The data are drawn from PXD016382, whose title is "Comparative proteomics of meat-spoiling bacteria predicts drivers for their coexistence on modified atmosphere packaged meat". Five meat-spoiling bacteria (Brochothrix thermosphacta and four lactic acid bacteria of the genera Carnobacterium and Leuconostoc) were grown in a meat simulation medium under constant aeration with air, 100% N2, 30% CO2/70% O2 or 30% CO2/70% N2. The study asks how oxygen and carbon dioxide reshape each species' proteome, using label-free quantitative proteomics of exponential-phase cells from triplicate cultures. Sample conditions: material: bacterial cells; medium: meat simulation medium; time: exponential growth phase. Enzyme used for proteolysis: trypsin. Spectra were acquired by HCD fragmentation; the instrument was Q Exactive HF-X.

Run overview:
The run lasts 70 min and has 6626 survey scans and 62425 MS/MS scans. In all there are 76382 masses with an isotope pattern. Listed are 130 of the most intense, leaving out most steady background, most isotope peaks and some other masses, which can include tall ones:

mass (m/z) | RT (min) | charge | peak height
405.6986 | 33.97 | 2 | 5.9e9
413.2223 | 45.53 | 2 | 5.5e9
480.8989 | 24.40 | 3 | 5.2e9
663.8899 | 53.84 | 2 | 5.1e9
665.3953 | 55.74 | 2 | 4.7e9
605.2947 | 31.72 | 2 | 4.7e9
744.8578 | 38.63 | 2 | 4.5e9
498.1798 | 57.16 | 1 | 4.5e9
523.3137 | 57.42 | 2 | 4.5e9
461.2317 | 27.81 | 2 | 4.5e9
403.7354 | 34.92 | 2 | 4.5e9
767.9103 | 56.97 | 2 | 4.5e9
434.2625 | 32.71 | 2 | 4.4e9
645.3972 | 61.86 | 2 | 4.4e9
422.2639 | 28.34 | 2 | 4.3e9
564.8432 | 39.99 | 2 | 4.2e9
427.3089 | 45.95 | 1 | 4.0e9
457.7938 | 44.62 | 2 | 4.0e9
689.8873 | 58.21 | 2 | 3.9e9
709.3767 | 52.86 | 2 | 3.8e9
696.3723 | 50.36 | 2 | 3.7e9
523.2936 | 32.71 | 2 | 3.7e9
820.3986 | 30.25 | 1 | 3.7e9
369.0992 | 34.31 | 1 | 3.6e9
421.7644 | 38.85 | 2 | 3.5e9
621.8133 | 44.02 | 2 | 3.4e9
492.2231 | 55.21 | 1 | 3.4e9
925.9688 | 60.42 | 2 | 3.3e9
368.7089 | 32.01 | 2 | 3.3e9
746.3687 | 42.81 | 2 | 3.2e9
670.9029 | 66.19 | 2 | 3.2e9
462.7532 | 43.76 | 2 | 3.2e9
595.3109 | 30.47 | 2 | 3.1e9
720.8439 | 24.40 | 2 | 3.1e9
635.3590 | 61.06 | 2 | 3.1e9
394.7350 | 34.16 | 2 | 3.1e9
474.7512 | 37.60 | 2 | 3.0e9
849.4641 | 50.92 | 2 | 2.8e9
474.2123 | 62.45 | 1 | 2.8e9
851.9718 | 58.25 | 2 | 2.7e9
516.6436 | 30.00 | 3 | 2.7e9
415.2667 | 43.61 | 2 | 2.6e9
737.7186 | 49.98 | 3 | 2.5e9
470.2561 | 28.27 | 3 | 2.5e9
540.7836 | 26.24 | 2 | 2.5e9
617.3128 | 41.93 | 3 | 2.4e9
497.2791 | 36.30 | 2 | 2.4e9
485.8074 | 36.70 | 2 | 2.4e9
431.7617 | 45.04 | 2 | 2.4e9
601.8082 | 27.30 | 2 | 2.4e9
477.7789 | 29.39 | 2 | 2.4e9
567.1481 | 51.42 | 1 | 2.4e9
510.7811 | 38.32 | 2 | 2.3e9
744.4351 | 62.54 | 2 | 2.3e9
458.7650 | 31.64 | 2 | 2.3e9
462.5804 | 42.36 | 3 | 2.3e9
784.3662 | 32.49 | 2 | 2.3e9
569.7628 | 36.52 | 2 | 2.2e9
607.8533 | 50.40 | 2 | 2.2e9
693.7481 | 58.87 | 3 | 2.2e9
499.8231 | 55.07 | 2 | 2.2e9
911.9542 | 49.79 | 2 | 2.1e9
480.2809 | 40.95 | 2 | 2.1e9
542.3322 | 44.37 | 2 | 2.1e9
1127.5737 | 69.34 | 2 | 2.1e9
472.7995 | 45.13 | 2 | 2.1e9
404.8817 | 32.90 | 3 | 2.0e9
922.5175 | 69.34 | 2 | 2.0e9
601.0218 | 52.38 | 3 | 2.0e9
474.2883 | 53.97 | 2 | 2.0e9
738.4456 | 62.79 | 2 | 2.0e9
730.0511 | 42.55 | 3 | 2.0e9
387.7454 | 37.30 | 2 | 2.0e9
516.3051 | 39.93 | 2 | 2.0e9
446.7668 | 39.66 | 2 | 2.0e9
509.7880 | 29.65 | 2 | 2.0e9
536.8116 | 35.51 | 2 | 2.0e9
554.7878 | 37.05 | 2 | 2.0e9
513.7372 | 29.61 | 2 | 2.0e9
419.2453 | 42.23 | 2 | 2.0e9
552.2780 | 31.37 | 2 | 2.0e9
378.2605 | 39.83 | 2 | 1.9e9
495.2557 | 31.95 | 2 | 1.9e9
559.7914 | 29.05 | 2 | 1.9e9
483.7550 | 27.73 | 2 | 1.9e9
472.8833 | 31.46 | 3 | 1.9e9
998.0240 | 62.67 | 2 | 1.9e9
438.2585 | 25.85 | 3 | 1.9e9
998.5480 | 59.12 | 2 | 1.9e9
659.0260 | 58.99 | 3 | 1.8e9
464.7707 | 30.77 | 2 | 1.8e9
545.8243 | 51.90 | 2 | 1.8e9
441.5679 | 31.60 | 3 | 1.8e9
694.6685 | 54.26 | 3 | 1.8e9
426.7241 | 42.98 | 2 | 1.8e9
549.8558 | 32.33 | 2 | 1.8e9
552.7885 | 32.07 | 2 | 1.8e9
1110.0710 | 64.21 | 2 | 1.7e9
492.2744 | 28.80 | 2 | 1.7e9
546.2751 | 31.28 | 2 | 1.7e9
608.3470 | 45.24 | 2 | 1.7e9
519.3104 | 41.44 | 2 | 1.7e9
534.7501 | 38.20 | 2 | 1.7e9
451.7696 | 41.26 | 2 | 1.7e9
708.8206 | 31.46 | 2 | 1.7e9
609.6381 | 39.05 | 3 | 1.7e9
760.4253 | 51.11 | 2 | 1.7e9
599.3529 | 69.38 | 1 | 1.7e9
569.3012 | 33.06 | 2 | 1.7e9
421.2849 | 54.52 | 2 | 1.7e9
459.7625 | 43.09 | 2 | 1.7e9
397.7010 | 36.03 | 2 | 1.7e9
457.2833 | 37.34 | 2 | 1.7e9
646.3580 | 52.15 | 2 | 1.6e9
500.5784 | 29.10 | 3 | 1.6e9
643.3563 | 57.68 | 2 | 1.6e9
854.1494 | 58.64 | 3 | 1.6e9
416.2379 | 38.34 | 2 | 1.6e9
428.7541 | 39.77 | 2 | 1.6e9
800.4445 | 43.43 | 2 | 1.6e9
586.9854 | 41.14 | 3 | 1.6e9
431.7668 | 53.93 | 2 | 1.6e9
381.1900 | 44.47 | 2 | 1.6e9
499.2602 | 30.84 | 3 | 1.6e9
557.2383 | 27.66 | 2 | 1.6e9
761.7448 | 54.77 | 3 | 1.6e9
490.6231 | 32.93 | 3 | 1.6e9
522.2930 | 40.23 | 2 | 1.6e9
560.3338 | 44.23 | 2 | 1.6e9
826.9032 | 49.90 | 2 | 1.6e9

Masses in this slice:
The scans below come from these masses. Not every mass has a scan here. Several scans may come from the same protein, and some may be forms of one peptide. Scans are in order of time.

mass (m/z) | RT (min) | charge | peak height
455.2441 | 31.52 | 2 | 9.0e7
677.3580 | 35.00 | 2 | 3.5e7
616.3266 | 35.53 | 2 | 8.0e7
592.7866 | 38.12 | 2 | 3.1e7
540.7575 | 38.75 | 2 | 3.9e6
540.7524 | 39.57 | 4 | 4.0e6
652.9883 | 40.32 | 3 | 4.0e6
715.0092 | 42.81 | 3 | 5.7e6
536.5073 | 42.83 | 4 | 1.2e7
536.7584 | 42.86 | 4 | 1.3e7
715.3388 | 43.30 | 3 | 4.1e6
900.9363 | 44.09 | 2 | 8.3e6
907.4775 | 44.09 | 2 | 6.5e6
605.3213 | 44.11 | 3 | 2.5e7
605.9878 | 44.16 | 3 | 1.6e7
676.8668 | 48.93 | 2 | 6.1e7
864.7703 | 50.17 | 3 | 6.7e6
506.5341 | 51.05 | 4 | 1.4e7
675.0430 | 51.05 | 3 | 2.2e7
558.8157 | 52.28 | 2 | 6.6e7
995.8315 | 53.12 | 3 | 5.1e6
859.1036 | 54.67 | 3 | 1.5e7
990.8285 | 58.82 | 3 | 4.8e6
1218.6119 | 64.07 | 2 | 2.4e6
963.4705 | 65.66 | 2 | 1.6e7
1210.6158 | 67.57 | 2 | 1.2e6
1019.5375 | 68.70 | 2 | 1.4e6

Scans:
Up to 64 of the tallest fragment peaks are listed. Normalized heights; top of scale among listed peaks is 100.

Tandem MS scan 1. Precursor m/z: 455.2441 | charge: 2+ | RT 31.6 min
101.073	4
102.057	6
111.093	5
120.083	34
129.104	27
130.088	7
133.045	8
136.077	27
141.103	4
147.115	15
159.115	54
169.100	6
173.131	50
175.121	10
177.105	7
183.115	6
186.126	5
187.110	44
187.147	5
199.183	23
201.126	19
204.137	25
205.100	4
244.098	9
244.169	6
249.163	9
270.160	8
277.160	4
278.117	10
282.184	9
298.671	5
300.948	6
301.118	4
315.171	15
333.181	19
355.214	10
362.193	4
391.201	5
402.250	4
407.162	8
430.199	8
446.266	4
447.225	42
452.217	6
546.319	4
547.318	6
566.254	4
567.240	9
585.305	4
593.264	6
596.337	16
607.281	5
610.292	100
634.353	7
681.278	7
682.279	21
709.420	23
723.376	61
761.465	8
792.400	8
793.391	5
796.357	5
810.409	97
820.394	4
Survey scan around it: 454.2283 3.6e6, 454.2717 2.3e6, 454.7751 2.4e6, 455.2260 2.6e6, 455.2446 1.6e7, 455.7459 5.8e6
Assignments:
mz,ion
147.115,y1 +K
204.137,y2 +G
333.181,y3 +E
447.225,y4 +N
610.292,y5 +Y
723.376,y6 +I
362.193,y6^2
810.409,y7 +S
187.110,b2 +VS
129.104,y1-H2O
130.088,y1-NH3
186.126,y2-H2O
315.171,y3-H2O
430.199,y4-NH3
593.264,y5-NH3
792.400,y7-H2O
169.100,b2-H2O
282.184,b3-H2O
159.115,a2
173.131,internal-SI-CO
183.115,internal-SI-H2O
201.126,internal-SI
244.098,internal-NE
249.163,internal-IY-CO
277.160,internal-IY
278.117,internal-YN
301.118,internal-NEG
391.201,internal-IYN
407.162,internal-YNE
102.057,immonium E
136.077,immonium Y
Sequence: VSIYNEGK (0.99)
Source protein: FAD:protein FMN transferase (RAK27_12655, A0AAW9K188)

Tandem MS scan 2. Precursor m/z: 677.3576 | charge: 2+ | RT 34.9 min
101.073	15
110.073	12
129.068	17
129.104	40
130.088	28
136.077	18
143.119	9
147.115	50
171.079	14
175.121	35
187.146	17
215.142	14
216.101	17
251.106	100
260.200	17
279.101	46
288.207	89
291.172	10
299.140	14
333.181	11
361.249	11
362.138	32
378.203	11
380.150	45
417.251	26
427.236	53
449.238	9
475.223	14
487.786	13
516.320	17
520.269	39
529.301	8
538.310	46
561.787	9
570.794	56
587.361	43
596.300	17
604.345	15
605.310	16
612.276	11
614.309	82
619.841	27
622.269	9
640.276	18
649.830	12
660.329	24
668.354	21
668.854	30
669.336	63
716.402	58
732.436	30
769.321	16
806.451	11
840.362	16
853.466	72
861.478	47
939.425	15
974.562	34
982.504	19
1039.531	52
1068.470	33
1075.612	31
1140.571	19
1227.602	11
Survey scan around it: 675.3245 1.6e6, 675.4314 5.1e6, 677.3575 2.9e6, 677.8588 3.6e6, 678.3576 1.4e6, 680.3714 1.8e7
Assignments:
mz,ion
147.115,y1 +K
260.200,y2 +L
361.249,y3 +T
732.436,y6 +KNE
861.478,y7 +E
974.562,y8 +L
487.786,y8^2
1075.612,y9 +T
538.310,y9^2
619.841,y10^2 +Y
279.101,b2 +DY
380.150,b3 +T
129.104,y1-H2O
130.088,y1-NH3
529.301,y9-H2O^2
362.138,b3-H2O
475.223,b4-H2O
251.106,a2
668.354,parent-H2O^2
136.077,immonium Y
668.854,parent-H2O^2 M+1
Sequence: DYTLEKNETLK (0.99)
Source protein: FAD:protein FMN transferase (RAK27_12655, A0AAW9K188)

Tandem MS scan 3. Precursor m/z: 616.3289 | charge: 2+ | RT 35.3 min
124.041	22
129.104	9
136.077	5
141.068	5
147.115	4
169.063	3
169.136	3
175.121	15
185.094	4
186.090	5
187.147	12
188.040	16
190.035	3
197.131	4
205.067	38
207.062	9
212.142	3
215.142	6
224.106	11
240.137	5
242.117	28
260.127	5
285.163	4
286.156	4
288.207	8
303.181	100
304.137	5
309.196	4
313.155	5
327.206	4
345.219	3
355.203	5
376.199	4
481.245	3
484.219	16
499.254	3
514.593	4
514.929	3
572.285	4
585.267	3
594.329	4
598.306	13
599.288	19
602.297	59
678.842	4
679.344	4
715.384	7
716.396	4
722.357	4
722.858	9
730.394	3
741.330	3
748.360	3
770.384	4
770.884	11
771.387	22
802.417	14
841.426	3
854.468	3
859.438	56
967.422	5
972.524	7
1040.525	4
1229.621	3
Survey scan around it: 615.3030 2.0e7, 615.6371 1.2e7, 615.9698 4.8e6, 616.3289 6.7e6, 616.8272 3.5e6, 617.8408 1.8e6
Assignments:
mz,ion
175.121,y1 +R
376.199,y3 +SN
602.297,y5 +PE
715.384,y6 +I
802.417,y7 +S
859.438,y8 +G
972.524,y9 +I
260.127,b3 +GTT
585.267,y5-NH3
841.426,y8-H2O
141.068,b2-H2O
242.117,b3-H2O
355.203,b4-H2O
499.254,b6-H2O
Sequence: GTTIGSIPESNR (0.99)
Source protein: FAD:protein FMN transferase (RAK27_12655, A0AAW9K188)

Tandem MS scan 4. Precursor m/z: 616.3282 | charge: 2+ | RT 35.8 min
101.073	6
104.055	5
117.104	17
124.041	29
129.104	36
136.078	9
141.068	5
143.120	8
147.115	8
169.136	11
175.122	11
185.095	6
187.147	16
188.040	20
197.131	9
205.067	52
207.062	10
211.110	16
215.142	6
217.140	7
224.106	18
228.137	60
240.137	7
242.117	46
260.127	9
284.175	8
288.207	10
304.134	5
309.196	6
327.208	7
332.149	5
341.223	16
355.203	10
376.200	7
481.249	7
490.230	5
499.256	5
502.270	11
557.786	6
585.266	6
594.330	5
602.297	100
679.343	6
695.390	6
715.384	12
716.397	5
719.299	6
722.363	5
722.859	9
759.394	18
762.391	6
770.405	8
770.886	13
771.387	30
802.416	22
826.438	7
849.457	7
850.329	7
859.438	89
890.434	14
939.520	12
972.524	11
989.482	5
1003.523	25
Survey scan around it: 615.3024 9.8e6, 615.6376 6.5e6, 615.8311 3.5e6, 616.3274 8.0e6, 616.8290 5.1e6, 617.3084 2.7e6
Same precursor as scan 3 and at about the same time. Recurring here: scan 3's b3, y1, y3, y5, y6, y7, y8 and y9.
Assignments:
mz,ion
175.122,y1 +R
376.200,y3 +SN
602.297,y5 +PE
715.384,y6 +I
802.416,y7 +S
859.438,y8 +G
972.524,y9 +I
260.127,b3 +GTT
585.266,y5-NH3
141.068,b2-H2O
242.117,b3-H2O
355.203,b4-H2O
499.256,b6-H2O
Sequence: GTTIGSIPESNR (0.99)
Source protein: FAD:protein FMN transferase (RAK27_12655, A0AAW9K188)

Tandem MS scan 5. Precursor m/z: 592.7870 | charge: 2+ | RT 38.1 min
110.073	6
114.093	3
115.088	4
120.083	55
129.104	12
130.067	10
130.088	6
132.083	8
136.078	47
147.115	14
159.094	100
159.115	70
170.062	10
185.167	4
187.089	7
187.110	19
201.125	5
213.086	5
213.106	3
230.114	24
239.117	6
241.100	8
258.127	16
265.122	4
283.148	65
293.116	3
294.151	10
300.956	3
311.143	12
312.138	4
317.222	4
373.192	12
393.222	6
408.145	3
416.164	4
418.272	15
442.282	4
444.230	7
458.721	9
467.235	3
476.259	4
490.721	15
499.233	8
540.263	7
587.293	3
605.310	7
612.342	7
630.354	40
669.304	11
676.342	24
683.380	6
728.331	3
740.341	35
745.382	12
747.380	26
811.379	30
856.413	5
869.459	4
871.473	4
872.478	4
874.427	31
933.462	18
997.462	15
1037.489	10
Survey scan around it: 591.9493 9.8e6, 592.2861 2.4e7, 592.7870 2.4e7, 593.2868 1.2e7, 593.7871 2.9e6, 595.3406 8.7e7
Assignments:
mz,ion
147.115,y1 +K
317.222,y3 +GI
418.272,y4 +T
630.354,y6 +PD
745.382,y7 +D
373.192,y7^2
874.427,y8 +E
1037.489,y9 +Y
311.143,b2 +FY
129.104,y1-H2O
130.088,y1-NH3
612.342,y6-H2O
856.413,y8-H2O
283.148,a2
408.145,internal-YED
120.083,immonium F
136.078,immonium Y
Sequence: FYEDPDTGIK (0.99)
Source protein: FAD:protein FMN transferase (RAK27_12655, A0AAW9K188)

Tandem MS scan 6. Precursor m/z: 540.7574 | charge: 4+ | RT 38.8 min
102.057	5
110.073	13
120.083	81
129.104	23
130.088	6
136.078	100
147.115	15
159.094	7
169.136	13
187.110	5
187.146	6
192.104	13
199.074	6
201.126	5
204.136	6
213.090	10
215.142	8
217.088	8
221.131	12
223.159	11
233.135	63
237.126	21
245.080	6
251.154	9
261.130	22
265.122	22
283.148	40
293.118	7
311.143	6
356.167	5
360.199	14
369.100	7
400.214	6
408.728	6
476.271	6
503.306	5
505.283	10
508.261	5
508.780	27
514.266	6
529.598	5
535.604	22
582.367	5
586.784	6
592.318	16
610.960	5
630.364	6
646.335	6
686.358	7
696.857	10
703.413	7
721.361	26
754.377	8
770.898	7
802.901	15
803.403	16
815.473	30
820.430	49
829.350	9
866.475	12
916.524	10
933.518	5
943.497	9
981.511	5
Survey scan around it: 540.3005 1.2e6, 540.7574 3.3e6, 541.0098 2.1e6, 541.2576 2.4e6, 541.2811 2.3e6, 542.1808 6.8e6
Assignments:
mz,ion
147.115,y1 +K
204.136,y2 +G
646.335,y11^2
696.857,y12^2 +T
754.377,y13^2 +D
802.901,y14^2 +P
535.604,y14^3
311.143,b2 +FY
129.104,y1-H2O
130.088,y1-NH3
187.110,y2-NH3
770.898,y14-CH4SO^2
283.148,a2
102.057,immonium E
110.073,immonium H
120.083,immonium F
136.078,immonium Y
803.403,y14^2 M+1
Sequence: FYEDPDTGIKYDHLM[Oxidation]NGK picked at isotope +1 (0.90)
Source protein: FAD:protein FMN transferase (RAK27_12655, A0AAW9K188)

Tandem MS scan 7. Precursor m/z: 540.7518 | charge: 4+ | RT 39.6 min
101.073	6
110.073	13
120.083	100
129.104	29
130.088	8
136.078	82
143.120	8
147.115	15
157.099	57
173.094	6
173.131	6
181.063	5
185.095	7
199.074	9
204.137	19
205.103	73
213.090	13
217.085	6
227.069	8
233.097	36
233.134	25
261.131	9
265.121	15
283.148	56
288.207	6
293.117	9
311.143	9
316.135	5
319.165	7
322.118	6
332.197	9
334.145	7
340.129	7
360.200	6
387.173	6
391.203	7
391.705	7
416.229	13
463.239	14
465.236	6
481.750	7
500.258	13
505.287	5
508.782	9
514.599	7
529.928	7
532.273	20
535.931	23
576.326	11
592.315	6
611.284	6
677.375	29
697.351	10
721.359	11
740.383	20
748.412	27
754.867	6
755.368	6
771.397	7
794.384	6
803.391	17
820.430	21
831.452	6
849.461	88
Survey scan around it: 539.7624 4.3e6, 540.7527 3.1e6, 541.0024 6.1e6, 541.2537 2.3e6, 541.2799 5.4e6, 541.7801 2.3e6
Assignments:
mz,ion
147.115,y1 +K
204.137,y2 +G
319.165,y3 +N[Deamidated]
697.351,y12^2
465.236,y12^3
754.867,y13^2 +D
803.391,y14^2 +P
535.931,y14^3
311.143,b2 +FY
129.104,y1-H2O
130.088,y1-NH3
771.397,y14-CH4SO^2
794.384,y14-H2O^2
283.148,a2
110.073,immonium H
120.083,immonium F
136.078,immonium Y
755.368,y13^2 M+1
Sequence: FYEDPDTGIKYDHLM[Oxidation]N[Deamidated]GK (0.75)
Source protein: FAD:protein FMN transferase (RAK27_12655, A0AAW9K188), if the peptide is right

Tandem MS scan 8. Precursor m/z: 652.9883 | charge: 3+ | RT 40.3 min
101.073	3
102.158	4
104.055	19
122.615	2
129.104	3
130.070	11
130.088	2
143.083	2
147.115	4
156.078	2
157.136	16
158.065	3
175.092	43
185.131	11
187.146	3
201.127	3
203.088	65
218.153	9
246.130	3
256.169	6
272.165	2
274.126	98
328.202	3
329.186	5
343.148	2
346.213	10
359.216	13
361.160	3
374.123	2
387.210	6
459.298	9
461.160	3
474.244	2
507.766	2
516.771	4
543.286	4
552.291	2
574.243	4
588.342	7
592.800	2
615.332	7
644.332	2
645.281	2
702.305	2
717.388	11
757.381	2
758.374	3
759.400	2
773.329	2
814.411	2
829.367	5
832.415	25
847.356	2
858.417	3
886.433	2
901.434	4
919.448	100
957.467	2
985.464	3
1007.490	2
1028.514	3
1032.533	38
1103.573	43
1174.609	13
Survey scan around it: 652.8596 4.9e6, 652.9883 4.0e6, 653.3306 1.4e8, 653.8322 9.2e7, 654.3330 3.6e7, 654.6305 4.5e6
Assignments:
mz,ion
615.332,y5
858.417,y7 +QD
1028.514,y9 +GI
829.367,b7
985.464,b9 +VG
387.210,y3-NH3
957.467,a9
101.073,immonium Q
Sequence: REGADWNVGIQDPNQTR picked at isotope +1 (0.35)
Source protein: FAD:protein FMN transferase (RAK27_12655, A0AAW9K188), if the peptide is right

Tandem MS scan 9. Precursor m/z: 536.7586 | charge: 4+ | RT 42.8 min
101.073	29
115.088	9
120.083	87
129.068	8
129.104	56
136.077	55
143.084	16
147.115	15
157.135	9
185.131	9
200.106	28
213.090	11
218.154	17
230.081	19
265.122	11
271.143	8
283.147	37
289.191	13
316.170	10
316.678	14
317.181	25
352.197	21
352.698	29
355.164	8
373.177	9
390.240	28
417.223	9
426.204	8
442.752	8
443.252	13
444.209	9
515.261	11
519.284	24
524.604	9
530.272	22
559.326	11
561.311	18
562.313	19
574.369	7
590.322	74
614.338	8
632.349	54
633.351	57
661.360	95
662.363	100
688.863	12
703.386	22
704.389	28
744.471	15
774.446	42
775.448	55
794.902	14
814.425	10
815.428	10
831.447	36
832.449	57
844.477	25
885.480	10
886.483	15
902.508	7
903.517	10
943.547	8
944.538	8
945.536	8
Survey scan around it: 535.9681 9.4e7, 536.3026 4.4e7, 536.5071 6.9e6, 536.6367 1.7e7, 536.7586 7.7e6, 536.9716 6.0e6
Assignments:
mz,ion
147.115,y1 +K
562.313,y5
688.863,y12^2
794.902,y14^2 +PD
530.272,y14^3
129.104,y1-H2O
283.147,a2
120.083,immonium F
136.077,immonium Y
Sequence: FYEDPDTGIKYDHLMNGK picked at isotope +1 (0.50)
Source protein: FAD:protein FMN transferase (RAK27_12655, A0AAW9K188), if the peptide is right

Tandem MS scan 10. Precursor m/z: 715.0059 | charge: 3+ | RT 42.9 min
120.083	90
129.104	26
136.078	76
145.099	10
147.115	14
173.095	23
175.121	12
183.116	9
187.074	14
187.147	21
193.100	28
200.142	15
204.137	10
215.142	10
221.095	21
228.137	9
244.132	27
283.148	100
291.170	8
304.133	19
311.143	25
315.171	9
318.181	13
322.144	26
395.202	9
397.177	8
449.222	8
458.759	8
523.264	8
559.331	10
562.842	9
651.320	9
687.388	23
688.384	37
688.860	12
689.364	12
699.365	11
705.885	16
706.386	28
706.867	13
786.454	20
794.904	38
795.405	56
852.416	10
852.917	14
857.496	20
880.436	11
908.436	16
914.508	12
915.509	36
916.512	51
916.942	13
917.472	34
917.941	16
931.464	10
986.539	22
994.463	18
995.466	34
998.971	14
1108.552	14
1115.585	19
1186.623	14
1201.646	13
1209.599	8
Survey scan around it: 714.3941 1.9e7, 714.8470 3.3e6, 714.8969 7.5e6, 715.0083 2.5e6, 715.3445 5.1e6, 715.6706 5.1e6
Against scan 5, this peptide measures about 958.44 Da heavier. Recurring here: that scan's b2 and y1. Moved by the same mass, divided by the ion's charge: scan 5's y7^2 to 852.416 (y15^2 here).
Assignments:
mz,ion
147.115,y1 +K
204.137,y2 +G
318.181,y3 +N
449.222,y4 +M
699.365,y6 +HL
688.860,y12^2
794.904,y14^2 +PD
852.416,y15^2 +D
916.942,y16^2 +E
311.143,b2 +FY
129.104,y1-H2O
908.436,y16-NH3^2
283.148,a2
120.083,immonium F
136.078,immonium Y
689.364,y12^2 M+1
795.405,y14^2 M+1
852.917,y15^2 M+1
Sequence: FYEDPDTGIKYDHLMNGK (0.99)
Source protein: FAD:protein FMN transferase (RAK27_12655, A0AAW9K188)
Further peaks fit a co-eluting peptide: TAAAEEAVQEAAIR (2+), giving b2 173.095, y1 175.121, b3 244.132, b4 315.171, y5 559.331, y6 687.388, y7 786.454, y8 857.496, y9 986.539, y10 1115.585, y11 1186.623

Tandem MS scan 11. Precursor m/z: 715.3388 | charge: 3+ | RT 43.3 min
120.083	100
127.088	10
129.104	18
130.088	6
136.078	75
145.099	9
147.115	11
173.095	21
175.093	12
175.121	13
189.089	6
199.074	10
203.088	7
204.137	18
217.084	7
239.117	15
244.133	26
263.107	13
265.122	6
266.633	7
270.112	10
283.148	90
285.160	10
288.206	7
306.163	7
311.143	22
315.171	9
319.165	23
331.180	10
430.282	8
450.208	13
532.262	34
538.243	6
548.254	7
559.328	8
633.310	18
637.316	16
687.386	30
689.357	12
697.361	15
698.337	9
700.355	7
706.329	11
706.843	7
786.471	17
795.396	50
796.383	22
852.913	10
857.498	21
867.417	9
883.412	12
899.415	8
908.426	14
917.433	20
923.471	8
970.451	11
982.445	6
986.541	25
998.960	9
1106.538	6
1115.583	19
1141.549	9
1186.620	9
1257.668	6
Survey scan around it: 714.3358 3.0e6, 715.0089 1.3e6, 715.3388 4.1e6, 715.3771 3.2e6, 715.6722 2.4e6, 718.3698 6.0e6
Compared with scan 10, the neutral mass is about 1.00 Da heavier. Shared peaks include scan 10's b2, y1 and y2. Shifted by that mass, divided by the ion's charge: scan 10's y6 to 700.355, y12^2 to 689.357, y14^2 to 795.396, y15^2 to 852.913, y16^2 to 917.433.
Assignments:
mz,ion
147.115,y1 +K
204.137,y2 +G
319.165,y3 +N[Deamidated]
450.208,y4 +M
700.355,y6 +HL
1106.538,y9 +KYD
689.357,y12^2 +TGI
795.396,y14^2 +PD
852.913,y15^2 +D
917.433,y16^2 +E
998.960,y17^2 +Y
311.143,b2 +FY
129.104,y1-H2O
130.088,y1-NH3
908.426,y16-H2O^2
283.148,a2
189.089,internal-DT-CO
199.074,internal-DT-H2O
217.084,internal-DT
120.083,immonium F
136.078,immonium Y
Sequence: FYEDPDTGIKYDHLMN[Deamidated]GK (0.99)
Source protein: FAD:protein FMN transferase (RAK27_12655, A0AAW9K188)

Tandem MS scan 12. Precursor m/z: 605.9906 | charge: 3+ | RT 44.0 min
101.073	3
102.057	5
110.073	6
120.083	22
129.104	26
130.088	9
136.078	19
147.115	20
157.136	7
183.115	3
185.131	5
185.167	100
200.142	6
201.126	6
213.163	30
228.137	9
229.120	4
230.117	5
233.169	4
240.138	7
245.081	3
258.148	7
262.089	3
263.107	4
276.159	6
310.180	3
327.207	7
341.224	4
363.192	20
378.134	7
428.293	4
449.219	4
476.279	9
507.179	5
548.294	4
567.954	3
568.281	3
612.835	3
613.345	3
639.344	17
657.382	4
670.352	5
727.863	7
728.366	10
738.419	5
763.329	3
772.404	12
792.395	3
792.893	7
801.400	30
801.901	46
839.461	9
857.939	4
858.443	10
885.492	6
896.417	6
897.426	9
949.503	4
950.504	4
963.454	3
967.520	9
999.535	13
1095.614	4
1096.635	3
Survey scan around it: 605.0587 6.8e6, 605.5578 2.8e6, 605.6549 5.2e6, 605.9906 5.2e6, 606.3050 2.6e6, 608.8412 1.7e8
Assignments:
mz,ion
147.115,y1 +K
276.159,y2 +E
363.192,y3 +S
476.279,y4 +L
639.344,y5 +Y
738.419,y6 +V
839.461,y7 +T
967.520,y8 +Q
1095.614,y9 +K
612.835,y10^2 +E
670.352,y11^2 +D
727.863,y12^2 +D
801.400,y13^2 +F
857.939,y14^2 +I
213.163,b2 +VI
129.104,y1-H2O
130.088,y1-NH3
258.148,y2-H2O
949.503,y8-H2O
950.504,y8-NH3
792.395,y13-H2O^2
792.893,y13-NH3^2
185.167,a2
183.115,internal-TV-H2O
201.126,internal-TV
230.117,internal-QT
245.081,internal-DE
263.107,internal-FD
378.134,internal-FDD
507.179,internal-FDDE
101.073,immonium Q
102.057,immonium E
120.083,immonium F
136.078,immonium Y
728.366,y12^2 M+1
801.901,y13^2 M+1
858.443,y14^2 M+1
Sequence: VIFDDEKQTVYLSEK picked at isotope +2 (0.99)
Source protein: FAD:protein FMN transferase (RAK27_12655, A0AAW9K188)

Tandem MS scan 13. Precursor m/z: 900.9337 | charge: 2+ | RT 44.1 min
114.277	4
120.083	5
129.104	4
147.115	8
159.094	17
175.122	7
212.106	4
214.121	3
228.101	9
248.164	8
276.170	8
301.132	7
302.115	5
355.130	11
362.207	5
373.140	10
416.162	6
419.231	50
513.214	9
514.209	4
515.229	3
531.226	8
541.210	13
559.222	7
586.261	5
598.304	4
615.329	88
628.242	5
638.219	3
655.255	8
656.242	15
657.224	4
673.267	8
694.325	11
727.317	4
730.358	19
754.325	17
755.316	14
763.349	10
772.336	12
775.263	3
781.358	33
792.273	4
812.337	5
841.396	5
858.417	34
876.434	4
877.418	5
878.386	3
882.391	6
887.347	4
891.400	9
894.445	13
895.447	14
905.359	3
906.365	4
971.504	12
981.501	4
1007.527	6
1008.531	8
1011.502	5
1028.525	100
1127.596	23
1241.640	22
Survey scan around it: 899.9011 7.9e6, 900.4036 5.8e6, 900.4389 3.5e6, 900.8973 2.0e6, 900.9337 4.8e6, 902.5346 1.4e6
Assignments:
mz,ion
175.122,y1 +R
276.170,y2 +T
615.329,y5 +PNQ
730.358,y6 +D
858.417,y7 +Q
971.504,y8 +I
1028.525,y9 +G
1127.596,y10 +V
1241.640,y11 +N
373.140,b4
559.222,b5 +W
673.267,b6 +N
772.336,b7 +V
598.304,y5-NH3
841.396,y7-NH3
1011.502,y9-NH3
355.130,b4-H2O
541.210,b5-H2O
655.255,b6-H2O
656.242,b6-NH3
754.325,b7-H2O
755.316,b7-NH3
812.337,b8-NH3
531.226,a5
212.106,internal-PN
214.121,internal-NV
301.132,internal-WN
416.162,internal-DWN
515.229,internal-DWNV
159.094,immonium W
Sequence: EGADWNVGIQDPNQTR picked at isotope +1 (0.99)
Source protein: FAD:protein FMN transferase (RAK27_12655, A0AAW9K188)

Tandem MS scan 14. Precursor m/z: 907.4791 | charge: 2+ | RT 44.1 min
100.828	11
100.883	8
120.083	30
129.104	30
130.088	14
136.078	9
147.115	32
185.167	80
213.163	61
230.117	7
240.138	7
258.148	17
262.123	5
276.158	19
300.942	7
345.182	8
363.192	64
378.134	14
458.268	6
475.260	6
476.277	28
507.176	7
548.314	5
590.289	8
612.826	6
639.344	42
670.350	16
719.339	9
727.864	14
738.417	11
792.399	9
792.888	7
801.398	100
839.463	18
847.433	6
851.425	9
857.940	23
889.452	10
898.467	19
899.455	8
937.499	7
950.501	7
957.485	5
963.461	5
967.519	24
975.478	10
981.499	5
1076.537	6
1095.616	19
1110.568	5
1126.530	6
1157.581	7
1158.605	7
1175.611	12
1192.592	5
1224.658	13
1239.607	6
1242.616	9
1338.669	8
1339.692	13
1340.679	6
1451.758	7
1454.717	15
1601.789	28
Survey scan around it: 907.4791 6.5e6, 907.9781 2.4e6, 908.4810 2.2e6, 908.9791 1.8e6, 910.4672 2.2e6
Assignments:
mz,ion
147.115,y1 +K
276.158,y2 +E
363.192,y3 +S
476.277,y4 +L
639.344,y5 +Y
738.417,y6 +V
839.463,y7 +T
967.519,y8 +Q
1095.616,y9 +K
548.314,y9^2
1224.658,y10 +E
1339.692,y11 +D
670.350,y11^2
1454.717,y12 +D
727.864,y12^2
1601.789,y13 +F
801.398,y13^2
857.940,y14^2 +I
213.163,b2 +VI
475.260,b4 +FD
590.289,b5 +D
719.339,b6 +E
847.433,b7 +K
1076.537,b9 +QT
1175.611,b10 +V
1338.669,b11 +Y
1451.758,b12 +L
129.104,y1-H2O
130.088,y1-NH3
258.148,y2-H2O
345.182,y3-H2O
458.268,y4-H2O
950.501,y8-NH3
792.399,y13-H2O^2
792.888,y13-NH3^2
957.485,b8-H2O
185.167,a2
898.467,parent-H2O^2
230.117,internal-QT
378.134,internal-FDD
507.176,internal-FDDE
120.083,immonium F
136.078,immonium Y
Sequence: VIFDDEKQTVYLSEK (0.99)
Source protein: FAD:protein FMN transferase (RAK27_12655, A0AAW9K188)

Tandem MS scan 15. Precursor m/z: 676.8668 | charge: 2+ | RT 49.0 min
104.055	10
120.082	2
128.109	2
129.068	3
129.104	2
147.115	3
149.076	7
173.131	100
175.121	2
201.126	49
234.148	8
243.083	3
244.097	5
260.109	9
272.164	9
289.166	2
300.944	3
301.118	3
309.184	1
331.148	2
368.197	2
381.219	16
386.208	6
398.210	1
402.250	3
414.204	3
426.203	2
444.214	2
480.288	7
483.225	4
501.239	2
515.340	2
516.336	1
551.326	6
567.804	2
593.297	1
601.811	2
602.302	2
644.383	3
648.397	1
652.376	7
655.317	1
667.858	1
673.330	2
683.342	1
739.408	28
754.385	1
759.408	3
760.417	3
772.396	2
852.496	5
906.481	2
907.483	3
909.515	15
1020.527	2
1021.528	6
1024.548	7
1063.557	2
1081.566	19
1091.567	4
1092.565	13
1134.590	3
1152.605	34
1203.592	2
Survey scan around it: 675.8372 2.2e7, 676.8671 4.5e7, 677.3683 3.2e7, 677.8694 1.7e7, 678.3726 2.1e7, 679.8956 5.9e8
Assignments:
mz,ion
147.115,y1 +K
234.148,y2 +S
381.219,y3 +F
480.288,y4 +V
551.326,y5 +A
652.376,y6 +T
739.408,y7 +S
852.496,y8 +L
909.515,y9 +G
1024.548,y10 +D
1081.566,y11 +G
1152.605,y12 +A
201.126,b2 +SI
272.164,b3 +A
444.214,b5 +GD
501.239,b6 +G
129.104,y1-H2O
1063.557,y11-H2O
1134.590,y12-H2O
567.804,y12-H2O^2
426.203,b5-H2O
483.225,b6-H2O
683.342,b8-H2O
173.131,a2
667.858,parent-H2O^2
129.068,internal-AG
244.097,internal-AGD
301.118,internal-AGDG
120.082,immonium F
Sequence: SIAGDGLSTAVFSK (0.99)
Source protein: FAD:protein FMN transferase (RAK27_12655, A0AAW9K188)
Further peaks fit a co-eluting peptide: MQANFDEIINR (2+), giving y1 175.121, b2 260.109, y2 289.166, b3 331.148, y3 402.250, y4 515.340, y5 644.383, y6 759.408, y7 906.481, y8 1020.527, y9 1091.567

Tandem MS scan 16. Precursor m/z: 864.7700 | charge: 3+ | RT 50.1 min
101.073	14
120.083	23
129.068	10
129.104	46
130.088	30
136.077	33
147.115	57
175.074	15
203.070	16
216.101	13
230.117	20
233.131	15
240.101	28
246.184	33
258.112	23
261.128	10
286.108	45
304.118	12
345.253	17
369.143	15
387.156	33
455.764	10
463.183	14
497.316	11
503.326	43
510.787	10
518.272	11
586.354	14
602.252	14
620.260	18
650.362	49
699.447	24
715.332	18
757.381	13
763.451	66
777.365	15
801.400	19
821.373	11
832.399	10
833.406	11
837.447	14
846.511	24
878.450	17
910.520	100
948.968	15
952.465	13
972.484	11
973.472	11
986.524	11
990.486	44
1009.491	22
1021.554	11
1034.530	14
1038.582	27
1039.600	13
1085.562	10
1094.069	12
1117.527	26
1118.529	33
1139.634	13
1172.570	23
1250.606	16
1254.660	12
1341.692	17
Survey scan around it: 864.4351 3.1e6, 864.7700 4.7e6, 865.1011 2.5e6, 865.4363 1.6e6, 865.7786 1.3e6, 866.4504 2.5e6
Assignments:
mz,ion
147.115,y1 +K
246.184,y2 +V
345.253,y3 +V
503.326,y5 +GT
650.362,y6 +M[Oxidation]
763.451,y7 +L
910.520,y8 +F
455.764,y8^2
1038.582,y9 +Q
1139.634,y10 +T
1254.660,y11 +D
1341.692,y12 +S
986.524,y17^2
1094.069,y19^2 +NT
203.070,b2 +DS
304.118,b3 +T
620.260,b6 +TNT
990.486,b9 +IKE
1250.606,b11 +PY
777.365,b14^2 +SDT
129.104,y1-H2O
130.088,y1-NH3
699.447,y7-CH4SO
1021.554,y9-NH3
510.787,y9-H2O^2
1085.562,y19-NH3^2
286.108,b3-H2O
387.156,b4-H2O
602.252,b6-H2O
715.332,b7-H2O
972.484,b9-H2O
175.074,a2
216.101,internal-TN
230.117,internal-TQ
233.131,internal-PY-CO
261.128,internal-PY
518.272,internal-KEPY
101.073,immonium Q
120.083,immonium F
136.077,immonium Y
Sequence: DSTTNTIKEPYSDTQFLM[Oxidation]GTVVK picked at isotope +1 (0.99)
Source protein: FAD:protein FMN transferase (RAK27_12655, A0AAW9K188)

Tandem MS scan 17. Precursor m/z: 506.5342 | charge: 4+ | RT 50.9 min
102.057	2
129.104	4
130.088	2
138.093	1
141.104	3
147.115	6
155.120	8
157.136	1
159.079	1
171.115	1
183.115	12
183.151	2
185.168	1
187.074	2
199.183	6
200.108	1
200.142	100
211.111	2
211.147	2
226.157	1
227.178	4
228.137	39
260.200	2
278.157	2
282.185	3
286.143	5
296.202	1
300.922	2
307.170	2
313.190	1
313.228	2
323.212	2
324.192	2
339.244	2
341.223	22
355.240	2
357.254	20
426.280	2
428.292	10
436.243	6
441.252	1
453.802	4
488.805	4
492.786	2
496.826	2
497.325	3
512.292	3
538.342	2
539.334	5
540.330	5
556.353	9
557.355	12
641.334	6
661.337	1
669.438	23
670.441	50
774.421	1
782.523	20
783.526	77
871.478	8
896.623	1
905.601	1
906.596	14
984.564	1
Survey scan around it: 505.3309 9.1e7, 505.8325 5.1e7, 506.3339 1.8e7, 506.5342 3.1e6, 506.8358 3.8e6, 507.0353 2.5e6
Assignments:
mz,ion
147.115,y1 +K
661.337,y5
774.421,y6 +L
871.478,y7 +P
436.243,y7^2
984.564,y8 +L
492.786,y8^2
226.157,b2 +KP
313.190,b3 +S
441.252,b4 +Q
512.292,b5 +A
641.334,b6 +E
129.104,y1-H2O
130.088,y1-NH3
102.057,immonium E
Sequence: KPSQAEIDAVLPLVDYHK (0.90)
Source protein: FAD:protein FMN transferase (RAK27_12655, A0AAW9K188)
Further peaks fit a co-eluting peptide: NLLLQAPLK (2+), giving b2 228.137, y2 260.200, b3 341.223, y3 357.254, y4 428.292, y5 556.353, y6 669.438, y7 782.523

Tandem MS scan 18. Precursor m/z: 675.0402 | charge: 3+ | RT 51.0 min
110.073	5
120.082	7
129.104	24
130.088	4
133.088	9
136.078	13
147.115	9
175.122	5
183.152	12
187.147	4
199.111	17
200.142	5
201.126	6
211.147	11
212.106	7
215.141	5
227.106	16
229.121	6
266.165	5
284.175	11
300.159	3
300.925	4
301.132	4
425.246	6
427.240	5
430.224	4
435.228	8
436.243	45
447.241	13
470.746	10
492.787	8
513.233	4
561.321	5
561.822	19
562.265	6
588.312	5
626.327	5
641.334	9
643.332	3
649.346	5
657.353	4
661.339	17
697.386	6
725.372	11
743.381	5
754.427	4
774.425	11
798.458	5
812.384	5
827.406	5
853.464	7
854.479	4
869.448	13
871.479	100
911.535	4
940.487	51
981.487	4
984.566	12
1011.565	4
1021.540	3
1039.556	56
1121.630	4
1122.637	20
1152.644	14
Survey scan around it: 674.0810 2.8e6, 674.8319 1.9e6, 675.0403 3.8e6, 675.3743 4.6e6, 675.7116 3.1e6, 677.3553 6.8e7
Same neutral mass as scan 17, in a different charge state and at about the same time. Shared peaks include that scan's b6, y1, y5, y6, y7, y7^2, y8 and y8^2.
Assignments:
mz,ion
147.115,y1 +K
284.175,y2 +H
447.241,y3 +Y
562.265,y4 +D
661.339,y5 +V
774.425,y6 +L
871.479,y7 +P
436.243,y7^2
984.566,y8 +L
492.787,y8^2
641.334,b6
869.448,b8 +ID
435.228,b8^2
940.487,b9 +A
470.746,b9^2
1039.556,b10 +V
1152.644,b11 +L
129.104,y1-H2O
130.088,y1-NH3
266.165,y2-H2O
643.332,y5-H2O
853.464,y7-H2O
427.240,y7-H2O^2
1021.540,b10-H2O
1011.565,a10
183.152,internal-LP-CO
201.126,internal-ID-CO
211.147,internal-LP
229.121,internal-ID
300.159,internal-IDA
301.132,internal-YH
425.246,internal-PLVD
588.312,internal-PLVDY
626.327,internal-PSQAEI
725.372,internal-PLVDYH
110.073,immonium H
136.078,immonium Y
Sequence: KPSQAEIDAVLPLVDYHK (0.99)
Source protein: FAD:protein FMN transferase (RAK27_12655, A0AAW9K188)

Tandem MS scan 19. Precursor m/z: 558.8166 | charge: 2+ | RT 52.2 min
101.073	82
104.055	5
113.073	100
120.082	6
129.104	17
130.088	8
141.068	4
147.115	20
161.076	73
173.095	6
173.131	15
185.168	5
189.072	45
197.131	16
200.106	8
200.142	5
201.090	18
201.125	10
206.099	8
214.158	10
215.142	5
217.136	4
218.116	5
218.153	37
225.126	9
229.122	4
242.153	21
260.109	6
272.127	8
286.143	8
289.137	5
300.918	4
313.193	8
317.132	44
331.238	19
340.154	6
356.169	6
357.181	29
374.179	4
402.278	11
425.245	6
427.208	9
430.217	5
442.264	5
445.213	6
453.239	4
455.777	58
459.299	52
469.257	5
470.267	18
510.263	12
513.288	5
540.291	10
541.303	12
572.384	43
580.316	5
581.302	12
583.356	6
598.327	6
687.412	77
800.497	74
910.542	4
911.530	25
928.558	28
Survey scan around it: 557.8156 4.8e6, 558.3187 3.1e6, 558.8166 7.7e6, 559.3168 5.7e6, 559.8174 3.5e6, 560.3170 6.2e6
Assignments:
mz,ion
147.115,y1 +K
218.153,y2 +A
331.238,y3 +I
402.278,y4 +A
459.299,y5 +G
572.384,y6 +L
687.412,y7 +D
800.497,y8 +L
928.558,y9 +Q
189.072,b2 +GM
317.132,b3 +Q
430.217,b4 +L
129.104,y1-H2O
130.088,y1-NH3
200.142,y2-H2O
201.125,y2-NH3
910.542,y9-H2O
911.530,y9-NH3
455.777,y9-H2O^2
161.076,a2
289.137,a3
214.158,internal-QL-CO
229.122,internal-LD
242.153,internal-QL
260.109,internal-MQ
286.143,internal-DLG
313.193,internal-GAIA
357.181,internal-QLD
470.267,internal-QLDL
101.073,immonium Q
104.055,immonium M
Sequence: GMQLDLGAIAK (0.99)
Source protein: FAD:protein FMN transferase (RAK27_12655, A0AAW9K188)

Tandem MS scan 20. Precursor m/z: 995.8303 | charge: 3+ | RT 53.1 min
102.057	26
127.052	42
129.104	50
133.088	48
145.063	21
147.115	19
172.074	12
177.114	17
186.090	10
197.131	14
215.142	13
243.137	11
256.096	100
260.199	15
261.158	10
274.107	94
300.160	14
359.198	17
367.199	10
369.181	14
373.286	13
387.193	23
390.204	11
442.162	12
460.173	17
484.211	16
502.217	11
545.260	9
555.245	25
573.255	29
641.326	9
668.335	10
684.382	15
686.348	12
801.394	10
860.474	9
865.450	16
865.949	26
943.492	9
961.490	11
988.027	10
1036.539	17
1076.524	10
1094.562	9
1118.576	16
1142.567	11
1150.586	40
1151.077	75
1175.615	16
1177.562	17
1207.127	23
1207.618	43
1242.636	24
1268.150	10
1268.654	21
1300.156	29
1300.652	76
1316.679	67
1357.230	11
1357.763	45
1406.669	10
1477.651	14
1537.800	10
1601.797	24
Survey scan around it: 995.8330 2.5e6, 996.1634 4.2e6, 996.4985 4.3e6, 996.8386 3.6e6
Assignments:
mz,ion
147.115,y1 +K
260.199,y2 +L
373.286,y3 +L
961.490,y7
1076.524,y8 +D
1177.562,y9 +T
1601.797,y13
801.394,y13^2
865.450,y14^2 +K
943.492,y16^2 +GV
1150.586,y20^2
1207.127,y21^2 +I
1242.636,y22^2 +A
1300.156,y23^2 +D
145.063,b2 +GS
274.107,b3 +E
387.193,b4 +I
502.217,b5 +D
573.255,b6 +A
686.348,b7 +I
129.104,y1-H2O
1537.800,y13-CH4SO
1118.576,y20-CH4SO^2
1268.150,y23-CH4SO^2
127.052,b2-H2O
256.096,b3-H2O
369.181,b4-H2O
484.211,b5-H2O
555.245,b6-H2O
668.335,b7-H2O
359.198,a4
545.260,a6
300.160,internal-IDA
641.326,internal-PVEVTD
102.057,immonium E
865.949,y14^2 M+1
1268.654,y23-CH4SO^2 M+1
1300.652,y23^2 M+1
Sequence: GSEIDAINDNAGVKPVEVTDDM[Oxidation]YYLLK (0.99)
Source protein: FAD:protein FMN transferase (RAK27_12655, A0AAW9K188)

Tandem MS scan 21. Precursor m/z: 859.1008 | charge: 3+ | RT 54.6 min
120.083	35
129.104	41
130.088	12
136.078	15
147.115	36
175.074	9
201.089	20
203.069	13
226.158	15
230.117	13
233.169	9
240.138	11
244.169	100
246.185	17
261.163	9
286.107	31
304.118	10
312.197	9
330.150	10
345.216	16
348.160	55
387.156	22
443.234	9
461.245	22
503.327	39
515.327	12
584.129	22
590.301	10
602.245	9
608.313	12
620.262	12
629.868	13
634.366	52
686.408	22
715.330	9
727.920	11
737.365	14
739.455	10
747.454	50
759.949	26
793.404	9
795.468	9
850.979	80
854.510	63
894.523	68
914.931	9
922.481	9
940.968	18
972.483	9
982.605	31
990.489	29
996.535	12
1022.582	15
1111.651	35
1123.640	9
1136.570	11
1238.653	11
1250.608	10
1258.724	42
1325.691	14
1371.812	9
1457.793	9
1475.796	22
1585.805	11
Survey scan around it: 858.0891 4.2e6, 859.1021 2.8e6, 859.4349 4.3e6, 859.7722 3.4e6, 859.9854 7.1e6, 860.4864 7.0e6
Assignments:
mz,ion
147.115,y1 +K
246.185,y2 +V
503.327,y5 +GTV
634.366,y6 +M
747.454,y7 +L
894.523,y8 +F
1022.582,y9 +Q
1123.640,y10 +T
1238.653,y11 +D
1325.691,y12 +S
1585.805,y14 +PY
793.404,y14^2
203.069,b2 +DS
304.118,b3 +T
620.262,b6 +TNT
990.489,b9 +IKE
1250.608,b11 +PY
914.931,b16^2
129.104,y1-H2O
130.088,y1-NH3
286.107,b3-H2O
387.156,b4-H2O
602.245,b6-H2O
715.330,b7-H2O
972.483,b9-H2O
175.074,a2
230.117,internal-TQ
233.169,internal-FL-CO
261.163,internal-FL
120.083,immonium F
136.078,immonium Y
Sequence: DSTTNTIKEPYSDTQFLMGTVVK (0.99)
Source protein: FAD:protein FMN transferase (RAK27_12655, A0AAW9K188)
Further peaks fit a co-eluting peptide: EAFLFEKPIEGLTPK (2+), giving b2 201.089, y2 244.169, y3 345.216, b3 348.160, b4 461.245, y5 515.327, b5 608.313, y8 854.510, y9 982.605, y10 1111.651, y11 1258.724, y12 1371.812, b13 1475.796

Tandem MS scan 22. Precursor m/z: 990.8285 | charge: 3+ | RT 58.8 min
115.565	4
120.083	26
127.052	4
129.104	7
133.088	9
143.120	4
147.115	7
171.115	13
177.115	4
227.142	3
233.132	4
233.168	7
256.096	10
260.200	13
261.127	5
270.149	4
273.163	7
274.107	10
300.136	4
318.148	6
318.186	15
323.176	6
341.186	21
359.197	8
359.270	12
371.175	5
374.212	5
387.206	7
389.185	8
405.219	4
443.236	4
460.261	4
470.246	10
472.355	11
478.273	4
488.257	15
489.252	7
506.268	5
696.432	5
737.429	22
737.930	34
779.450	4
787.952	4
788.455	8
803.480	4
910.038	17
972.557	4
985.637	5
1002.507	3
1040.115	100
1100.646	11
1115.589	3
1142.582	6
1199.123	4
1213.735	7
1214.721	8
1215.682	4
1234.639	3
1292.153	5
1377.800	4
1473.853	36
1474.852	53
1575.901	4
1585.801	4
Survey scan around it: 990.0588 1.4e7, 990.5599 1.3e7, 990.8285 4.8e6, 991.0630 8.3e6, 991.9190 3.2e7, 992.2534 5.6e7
Assignments:
mz,ion
147.115,y1 +K
260.200,y2 +L
1585.801,y13
1142.582,y20^2
1199.123,y21^2 +I
1234.639,y22^2 +A
1292.153,y23^2 +D
274.107,b3 +GSE
129.104,y1-H2O
127.052,b2-H2O
256.096,b3-H2O
Sequence: GSEIDAINDNAGVKPVEVTDDMYYLLK picked at isotope +1 (0.90)
Source protein: FAD:protein FMN transferase (RAK27_12655, A0AAW9K188)

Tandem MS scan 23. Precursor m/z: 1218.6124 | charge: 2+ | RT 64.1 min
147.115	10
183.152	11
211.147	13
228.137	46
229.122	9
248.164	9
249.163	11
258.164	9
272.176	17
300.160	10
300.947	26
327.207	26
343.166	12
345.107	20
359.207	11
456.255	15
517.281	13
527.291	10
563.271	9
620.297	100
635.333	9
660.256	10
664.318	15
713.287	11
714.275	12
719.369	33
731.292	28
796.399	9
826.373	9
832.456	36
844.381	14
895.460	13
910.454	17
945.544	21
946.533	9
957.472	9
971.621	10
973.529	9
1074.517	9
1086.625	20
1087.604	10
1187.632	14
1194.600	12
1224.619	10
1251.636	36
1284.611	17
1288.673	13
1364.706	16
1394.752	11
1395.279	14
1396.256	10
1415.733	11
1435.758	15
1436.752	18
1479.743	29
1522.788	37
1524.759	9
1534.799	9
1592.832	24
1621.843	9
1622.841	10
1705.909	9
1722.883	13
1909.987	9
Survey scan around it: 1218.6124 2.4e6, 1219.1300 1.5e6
Assignments:
mz,ion
272.176,y2 +PR
359.207,y3 +S
517.281,y5 +GT
664.318,y6 +M[Oxidation]
910.454,y8 +FV
1194.600,y11 +GNI
1251.636,y12 +G
1364.706,y13 +L
1479.743,y14 +D
1592.832,y15 +I
1705.909,y16 +I
345.107,b3 +DND
660.256,b6 +VDT
731.292,b7 +A
844.381,b8 +I
957.472,b9 +I
1187.632,y12-CH4SO
713.287,b7-H2O
714.275,b7-NH3
826.373,b8-H2O
228.137,internal-LGG
343.166,internal-DLGG
Sequence: DNDVDTAIIDLGGNIFVM[Oxidation]GTSPR (0.99)
Source protein: FAD:protein FMN transferase (RAK27_12655, A0AAW9K188)

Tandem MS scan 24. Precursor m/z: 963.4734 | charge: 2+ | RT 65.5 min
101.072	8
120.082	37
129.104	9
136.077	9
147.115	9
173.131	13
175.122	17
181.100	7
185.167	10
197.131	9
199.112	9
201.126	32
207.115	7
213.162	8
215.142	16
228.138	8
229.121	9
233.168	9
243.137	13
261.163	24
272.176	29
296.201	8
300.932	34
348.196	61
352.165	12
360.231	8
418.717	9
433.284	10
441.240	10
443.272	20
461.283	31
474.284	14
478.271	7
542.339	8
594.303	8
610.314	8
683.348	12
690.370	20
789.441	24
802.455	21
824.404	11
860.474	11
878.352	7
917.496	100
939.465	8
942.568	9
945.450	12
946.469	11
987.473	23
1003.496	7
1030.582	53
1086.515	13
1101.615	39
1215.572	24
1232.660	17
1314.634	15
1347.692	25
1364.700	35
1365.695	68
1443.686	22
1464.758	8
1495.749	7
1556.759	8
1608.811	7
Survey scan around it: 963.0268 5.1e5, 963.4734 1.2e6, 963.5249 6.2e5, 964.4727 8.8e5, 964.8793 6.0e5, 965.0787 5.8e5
Assignments:
mz,ion
175.122,y1 +R
474.284,y3 +LW
690.370,y5 +TD
789.441,y6 +V
860.474,y7 +A
917.496,y8 +G
1030.582,y9 +I
1101.615,y10 +A
1232.660,y11 +M
1347.692,y12 +D
1608.811,y15 +GGF
878.352,b9-H2O
228.138,internal-GAV
120.082,immonium F
Sequence: TSEGGFDMAIGAVTDLWR (0.99)
Source protein: FAD:protein FMN transferase (RAK27_12655, A0AAW9K188)

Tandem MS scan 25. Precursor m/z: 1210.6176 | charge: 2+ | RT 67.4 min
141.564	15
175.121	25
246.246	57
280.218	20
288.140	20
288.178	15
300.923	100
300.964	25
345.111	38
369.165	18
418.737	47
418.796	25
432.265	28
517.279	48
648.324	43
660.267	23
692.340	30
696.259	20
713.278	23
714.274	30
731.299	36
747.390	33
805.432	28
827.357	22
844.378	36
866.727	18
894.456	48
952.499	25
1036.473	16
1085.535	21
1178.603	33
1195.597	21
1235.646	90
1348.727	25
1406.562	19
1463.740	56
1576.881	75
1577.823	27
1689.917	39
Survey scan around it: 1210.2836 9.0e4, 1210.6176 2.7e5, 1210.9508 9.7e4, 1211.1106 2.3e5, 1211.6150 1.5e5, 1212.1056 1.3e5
Compared with scan 23, the neutral mass is about 15.99 Da lighter. The peaks in common include scan 23's b3, b6, b7, b8 and y5. Moved by the same mass: that scan's y6 to 648.324, y8 to 894.456, y11 to 1178.603, y12 to 1235.646, y13 to 1348.727.
Assignments:
mz,ion
175.121,y1 +R
517.279,y5
648.324,y6 +M
747.390,y7 +V
894.456,y8 +F
1178.603,y11 +GNI
1235.646,y12 +G
1348.727,y13 +L
1463.740,y14 +D
1689.917,y16 +II
345.111,b3 +DND
660.267,b6 +VDT
731.299,b7 +A
844.378,b8 +I
713.278,b7-H2O
714.274,b7-NH3
827.357,b8-NH3
288.140,internal-VMG
Sequence: DNDVDTAIIDLGGNIFVMGTSPR (0.90)
Source protein: FAD:protein FMN transferase (RAK27_12655, A0AAW9K188)

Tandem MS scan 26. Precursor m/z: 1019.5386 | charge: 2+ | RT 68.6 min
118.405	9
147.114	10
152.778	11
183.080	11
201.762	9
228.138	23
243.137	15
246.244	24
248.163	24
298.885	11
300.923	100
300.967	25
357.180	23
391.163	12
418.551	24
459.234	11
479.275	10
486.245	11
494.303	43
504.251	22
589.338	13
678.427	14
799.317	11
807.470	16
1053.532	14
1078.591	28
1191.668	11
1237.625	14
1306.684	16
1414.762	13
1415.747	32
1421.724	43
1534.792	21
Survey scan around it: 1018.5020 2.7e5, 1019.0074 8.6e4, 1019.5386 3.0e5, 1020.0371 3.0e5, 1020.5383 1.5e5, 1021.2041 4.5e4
Assignments:
mz,ion
147.114,y1 +K
248.163,y2 +T
494.303,y4 +FV
678.427,y6 +AI
807.470,y7 +E
1078.591,y10 +DGV
1191.668,y11 +I
1421.724,y13 +DD
228.138,b3 +GGL
357.180,b4 +E
504.251,b5 +F
486.245,b5-H2O
243.137,internal-LE
Sequence: GGLEFIDDIDGVEAIFVTK (0.99)
Source protein: FAD:protein FMN transferase (RAK27_12655, A0AAW9K188)

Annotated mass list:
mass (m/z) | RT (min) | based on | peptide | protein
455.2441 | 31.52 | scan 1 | VSIYNEGK | FAD:protein FMN transferase (A0AAW9K188)
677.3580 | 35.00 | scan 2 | DYTLEKNETLK | FAD:protein FMN transferase (A0AAW9K188)
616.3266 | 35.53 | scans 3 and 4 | GTTIGSIPESNR | FAD:protein FMN transferase (A0AAW9K188)
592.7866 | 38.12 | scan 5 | FYEDPDTGIK | FAD:protein FMN transferase (A0AAW9K188)
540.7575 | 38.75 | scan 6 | FYEDPDTGIKYDHLM[Oxidation]NGK picked at isotope +1 | FAD:protein FMN transferase (A0AAW9K188)
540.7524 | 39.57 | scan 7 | FYEDPDTGIKYDHLM[Oxidation]N[Deamidated]GK (uncertain) | FAD:protein FMN transferase (A0AAW9K188), if the peptide is right
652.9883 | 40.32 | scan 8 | REGADWNVGIQDPNQTR picked at isotope +1 (only a guess) | FAD:protein FMN transferase (A0AAW9K188), if the peptide is right
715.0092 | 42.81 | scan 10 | FYEDPDTGIKYDHLMNGK | FAD:protein FMN transferase (A0AAW9K188)
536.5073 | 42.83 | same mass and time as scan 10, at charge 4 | FYEDPDTGIKYDHLMNGK | FAD:protein FMN transferase (A0AAW9K188)
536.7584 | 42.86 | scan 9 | FYEDPDTGIKYDHLMNGK picked at isotope +1 (only a guess) | FAD:protein FMN transferase (A0AAW9K188), if the peptide is right
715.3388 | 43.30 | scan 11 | FYEDPDTGIKYDHLMN[Deamidated]GK | FAD:protein FMN transferase (A0AAW9K188)
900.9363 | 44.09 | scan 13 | EGADWNVGIQDPNQTR picked at isotope +1 | FAD:protein FMN transferase (A0AAW9K188)
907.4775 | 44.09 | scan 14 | VIFDDEKQTVYLSEK | FAD:protein FMN transferase (A0AAW9K188)
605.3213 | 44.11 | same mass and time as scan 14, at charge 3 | VIFDDEKQTVYLSEK | FAD:protein FMN transferase (A0AAW9K188)
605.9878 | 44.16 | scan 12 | VIFDDEKQTVYLSEK picked at isotope +2 | FAD:protein FMN transferase (A0AAW9K188)
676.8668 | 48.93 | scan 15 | SIAGDGLSTAVFSK | FAD:protein FMN transferase (A0AAW9K188)
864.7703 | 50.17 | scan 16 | DSTTNTIKEPYSDTQFLM[Oxidation]GTVVK picked at isotope +1 | FAD:protein FMN transferase (A0AAW9K188)
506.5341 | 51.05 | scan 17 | KPSQAEIDAVLPLVDYHK | FAD:protein FMN transferase (A0AAW9K188)
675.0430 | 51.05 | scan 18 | KPSQAEIDAVLPLVDYHK | FAD:protein FMN transferase (A0AAW9K188)
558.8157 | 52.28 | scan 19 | GMQLDLGAIAK | FAD:protein FMN transferase (A0AAW9K188)
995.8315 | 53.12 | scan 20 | GSEIDAINDNAGVKPVEVTDDM[Oxidation]YYLLK | FAD:protein FMN transferase (A0AAW9K188)
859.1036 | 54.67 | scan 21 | DSTTNTIKEPYSDTQFLMGTVVK | FAD:protein FMN transferase (A0AAW9K188)
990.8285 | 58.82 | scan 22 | GSEIDAINDNAGVKPVEVTDDMYYLLK picked at isotope +1 | FAD:protein FMN transferase (A0AAW9K188)
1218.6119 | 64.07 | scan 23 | DNDVDTAIIDLGGNIFVM[Oxidation]GTSPR | FAD:protein FMN transferase (A0AAW9K188)
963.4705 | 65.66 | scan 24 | TSEGGFDMAIGAVTDLWR | FAD:protein FMN transferase (A0AAW9K188)
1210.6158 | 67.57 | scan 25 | DNDVDTAIIDLGGNIFVMGTSPR | FAD:protein FMN transferase (A0AAW9K188)
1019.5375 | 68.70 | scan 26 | GGLEFIDDIDGVEAIFVTK | FAD:protein FMN transferase (A0AAW9K188)

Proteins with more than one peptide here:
- Scans 1, 2, 3, 4, 5, 6, 10, 11, 12, 13, 14, 15, 16, 17, 18, 19, 20, 21, 22, 23, 24, 25 and 26: 15 peptides of FAD:protein FMN transferase (RAK27_12655, A0AAW9K188). These scans cover residues 37-67, 91-117, 125-142, 150-193, 206-228, 230-257, 268-285, 304-317, 321-339 and 359-369 of its 369 residues. Scans 7, 8 and 9 may belong here too.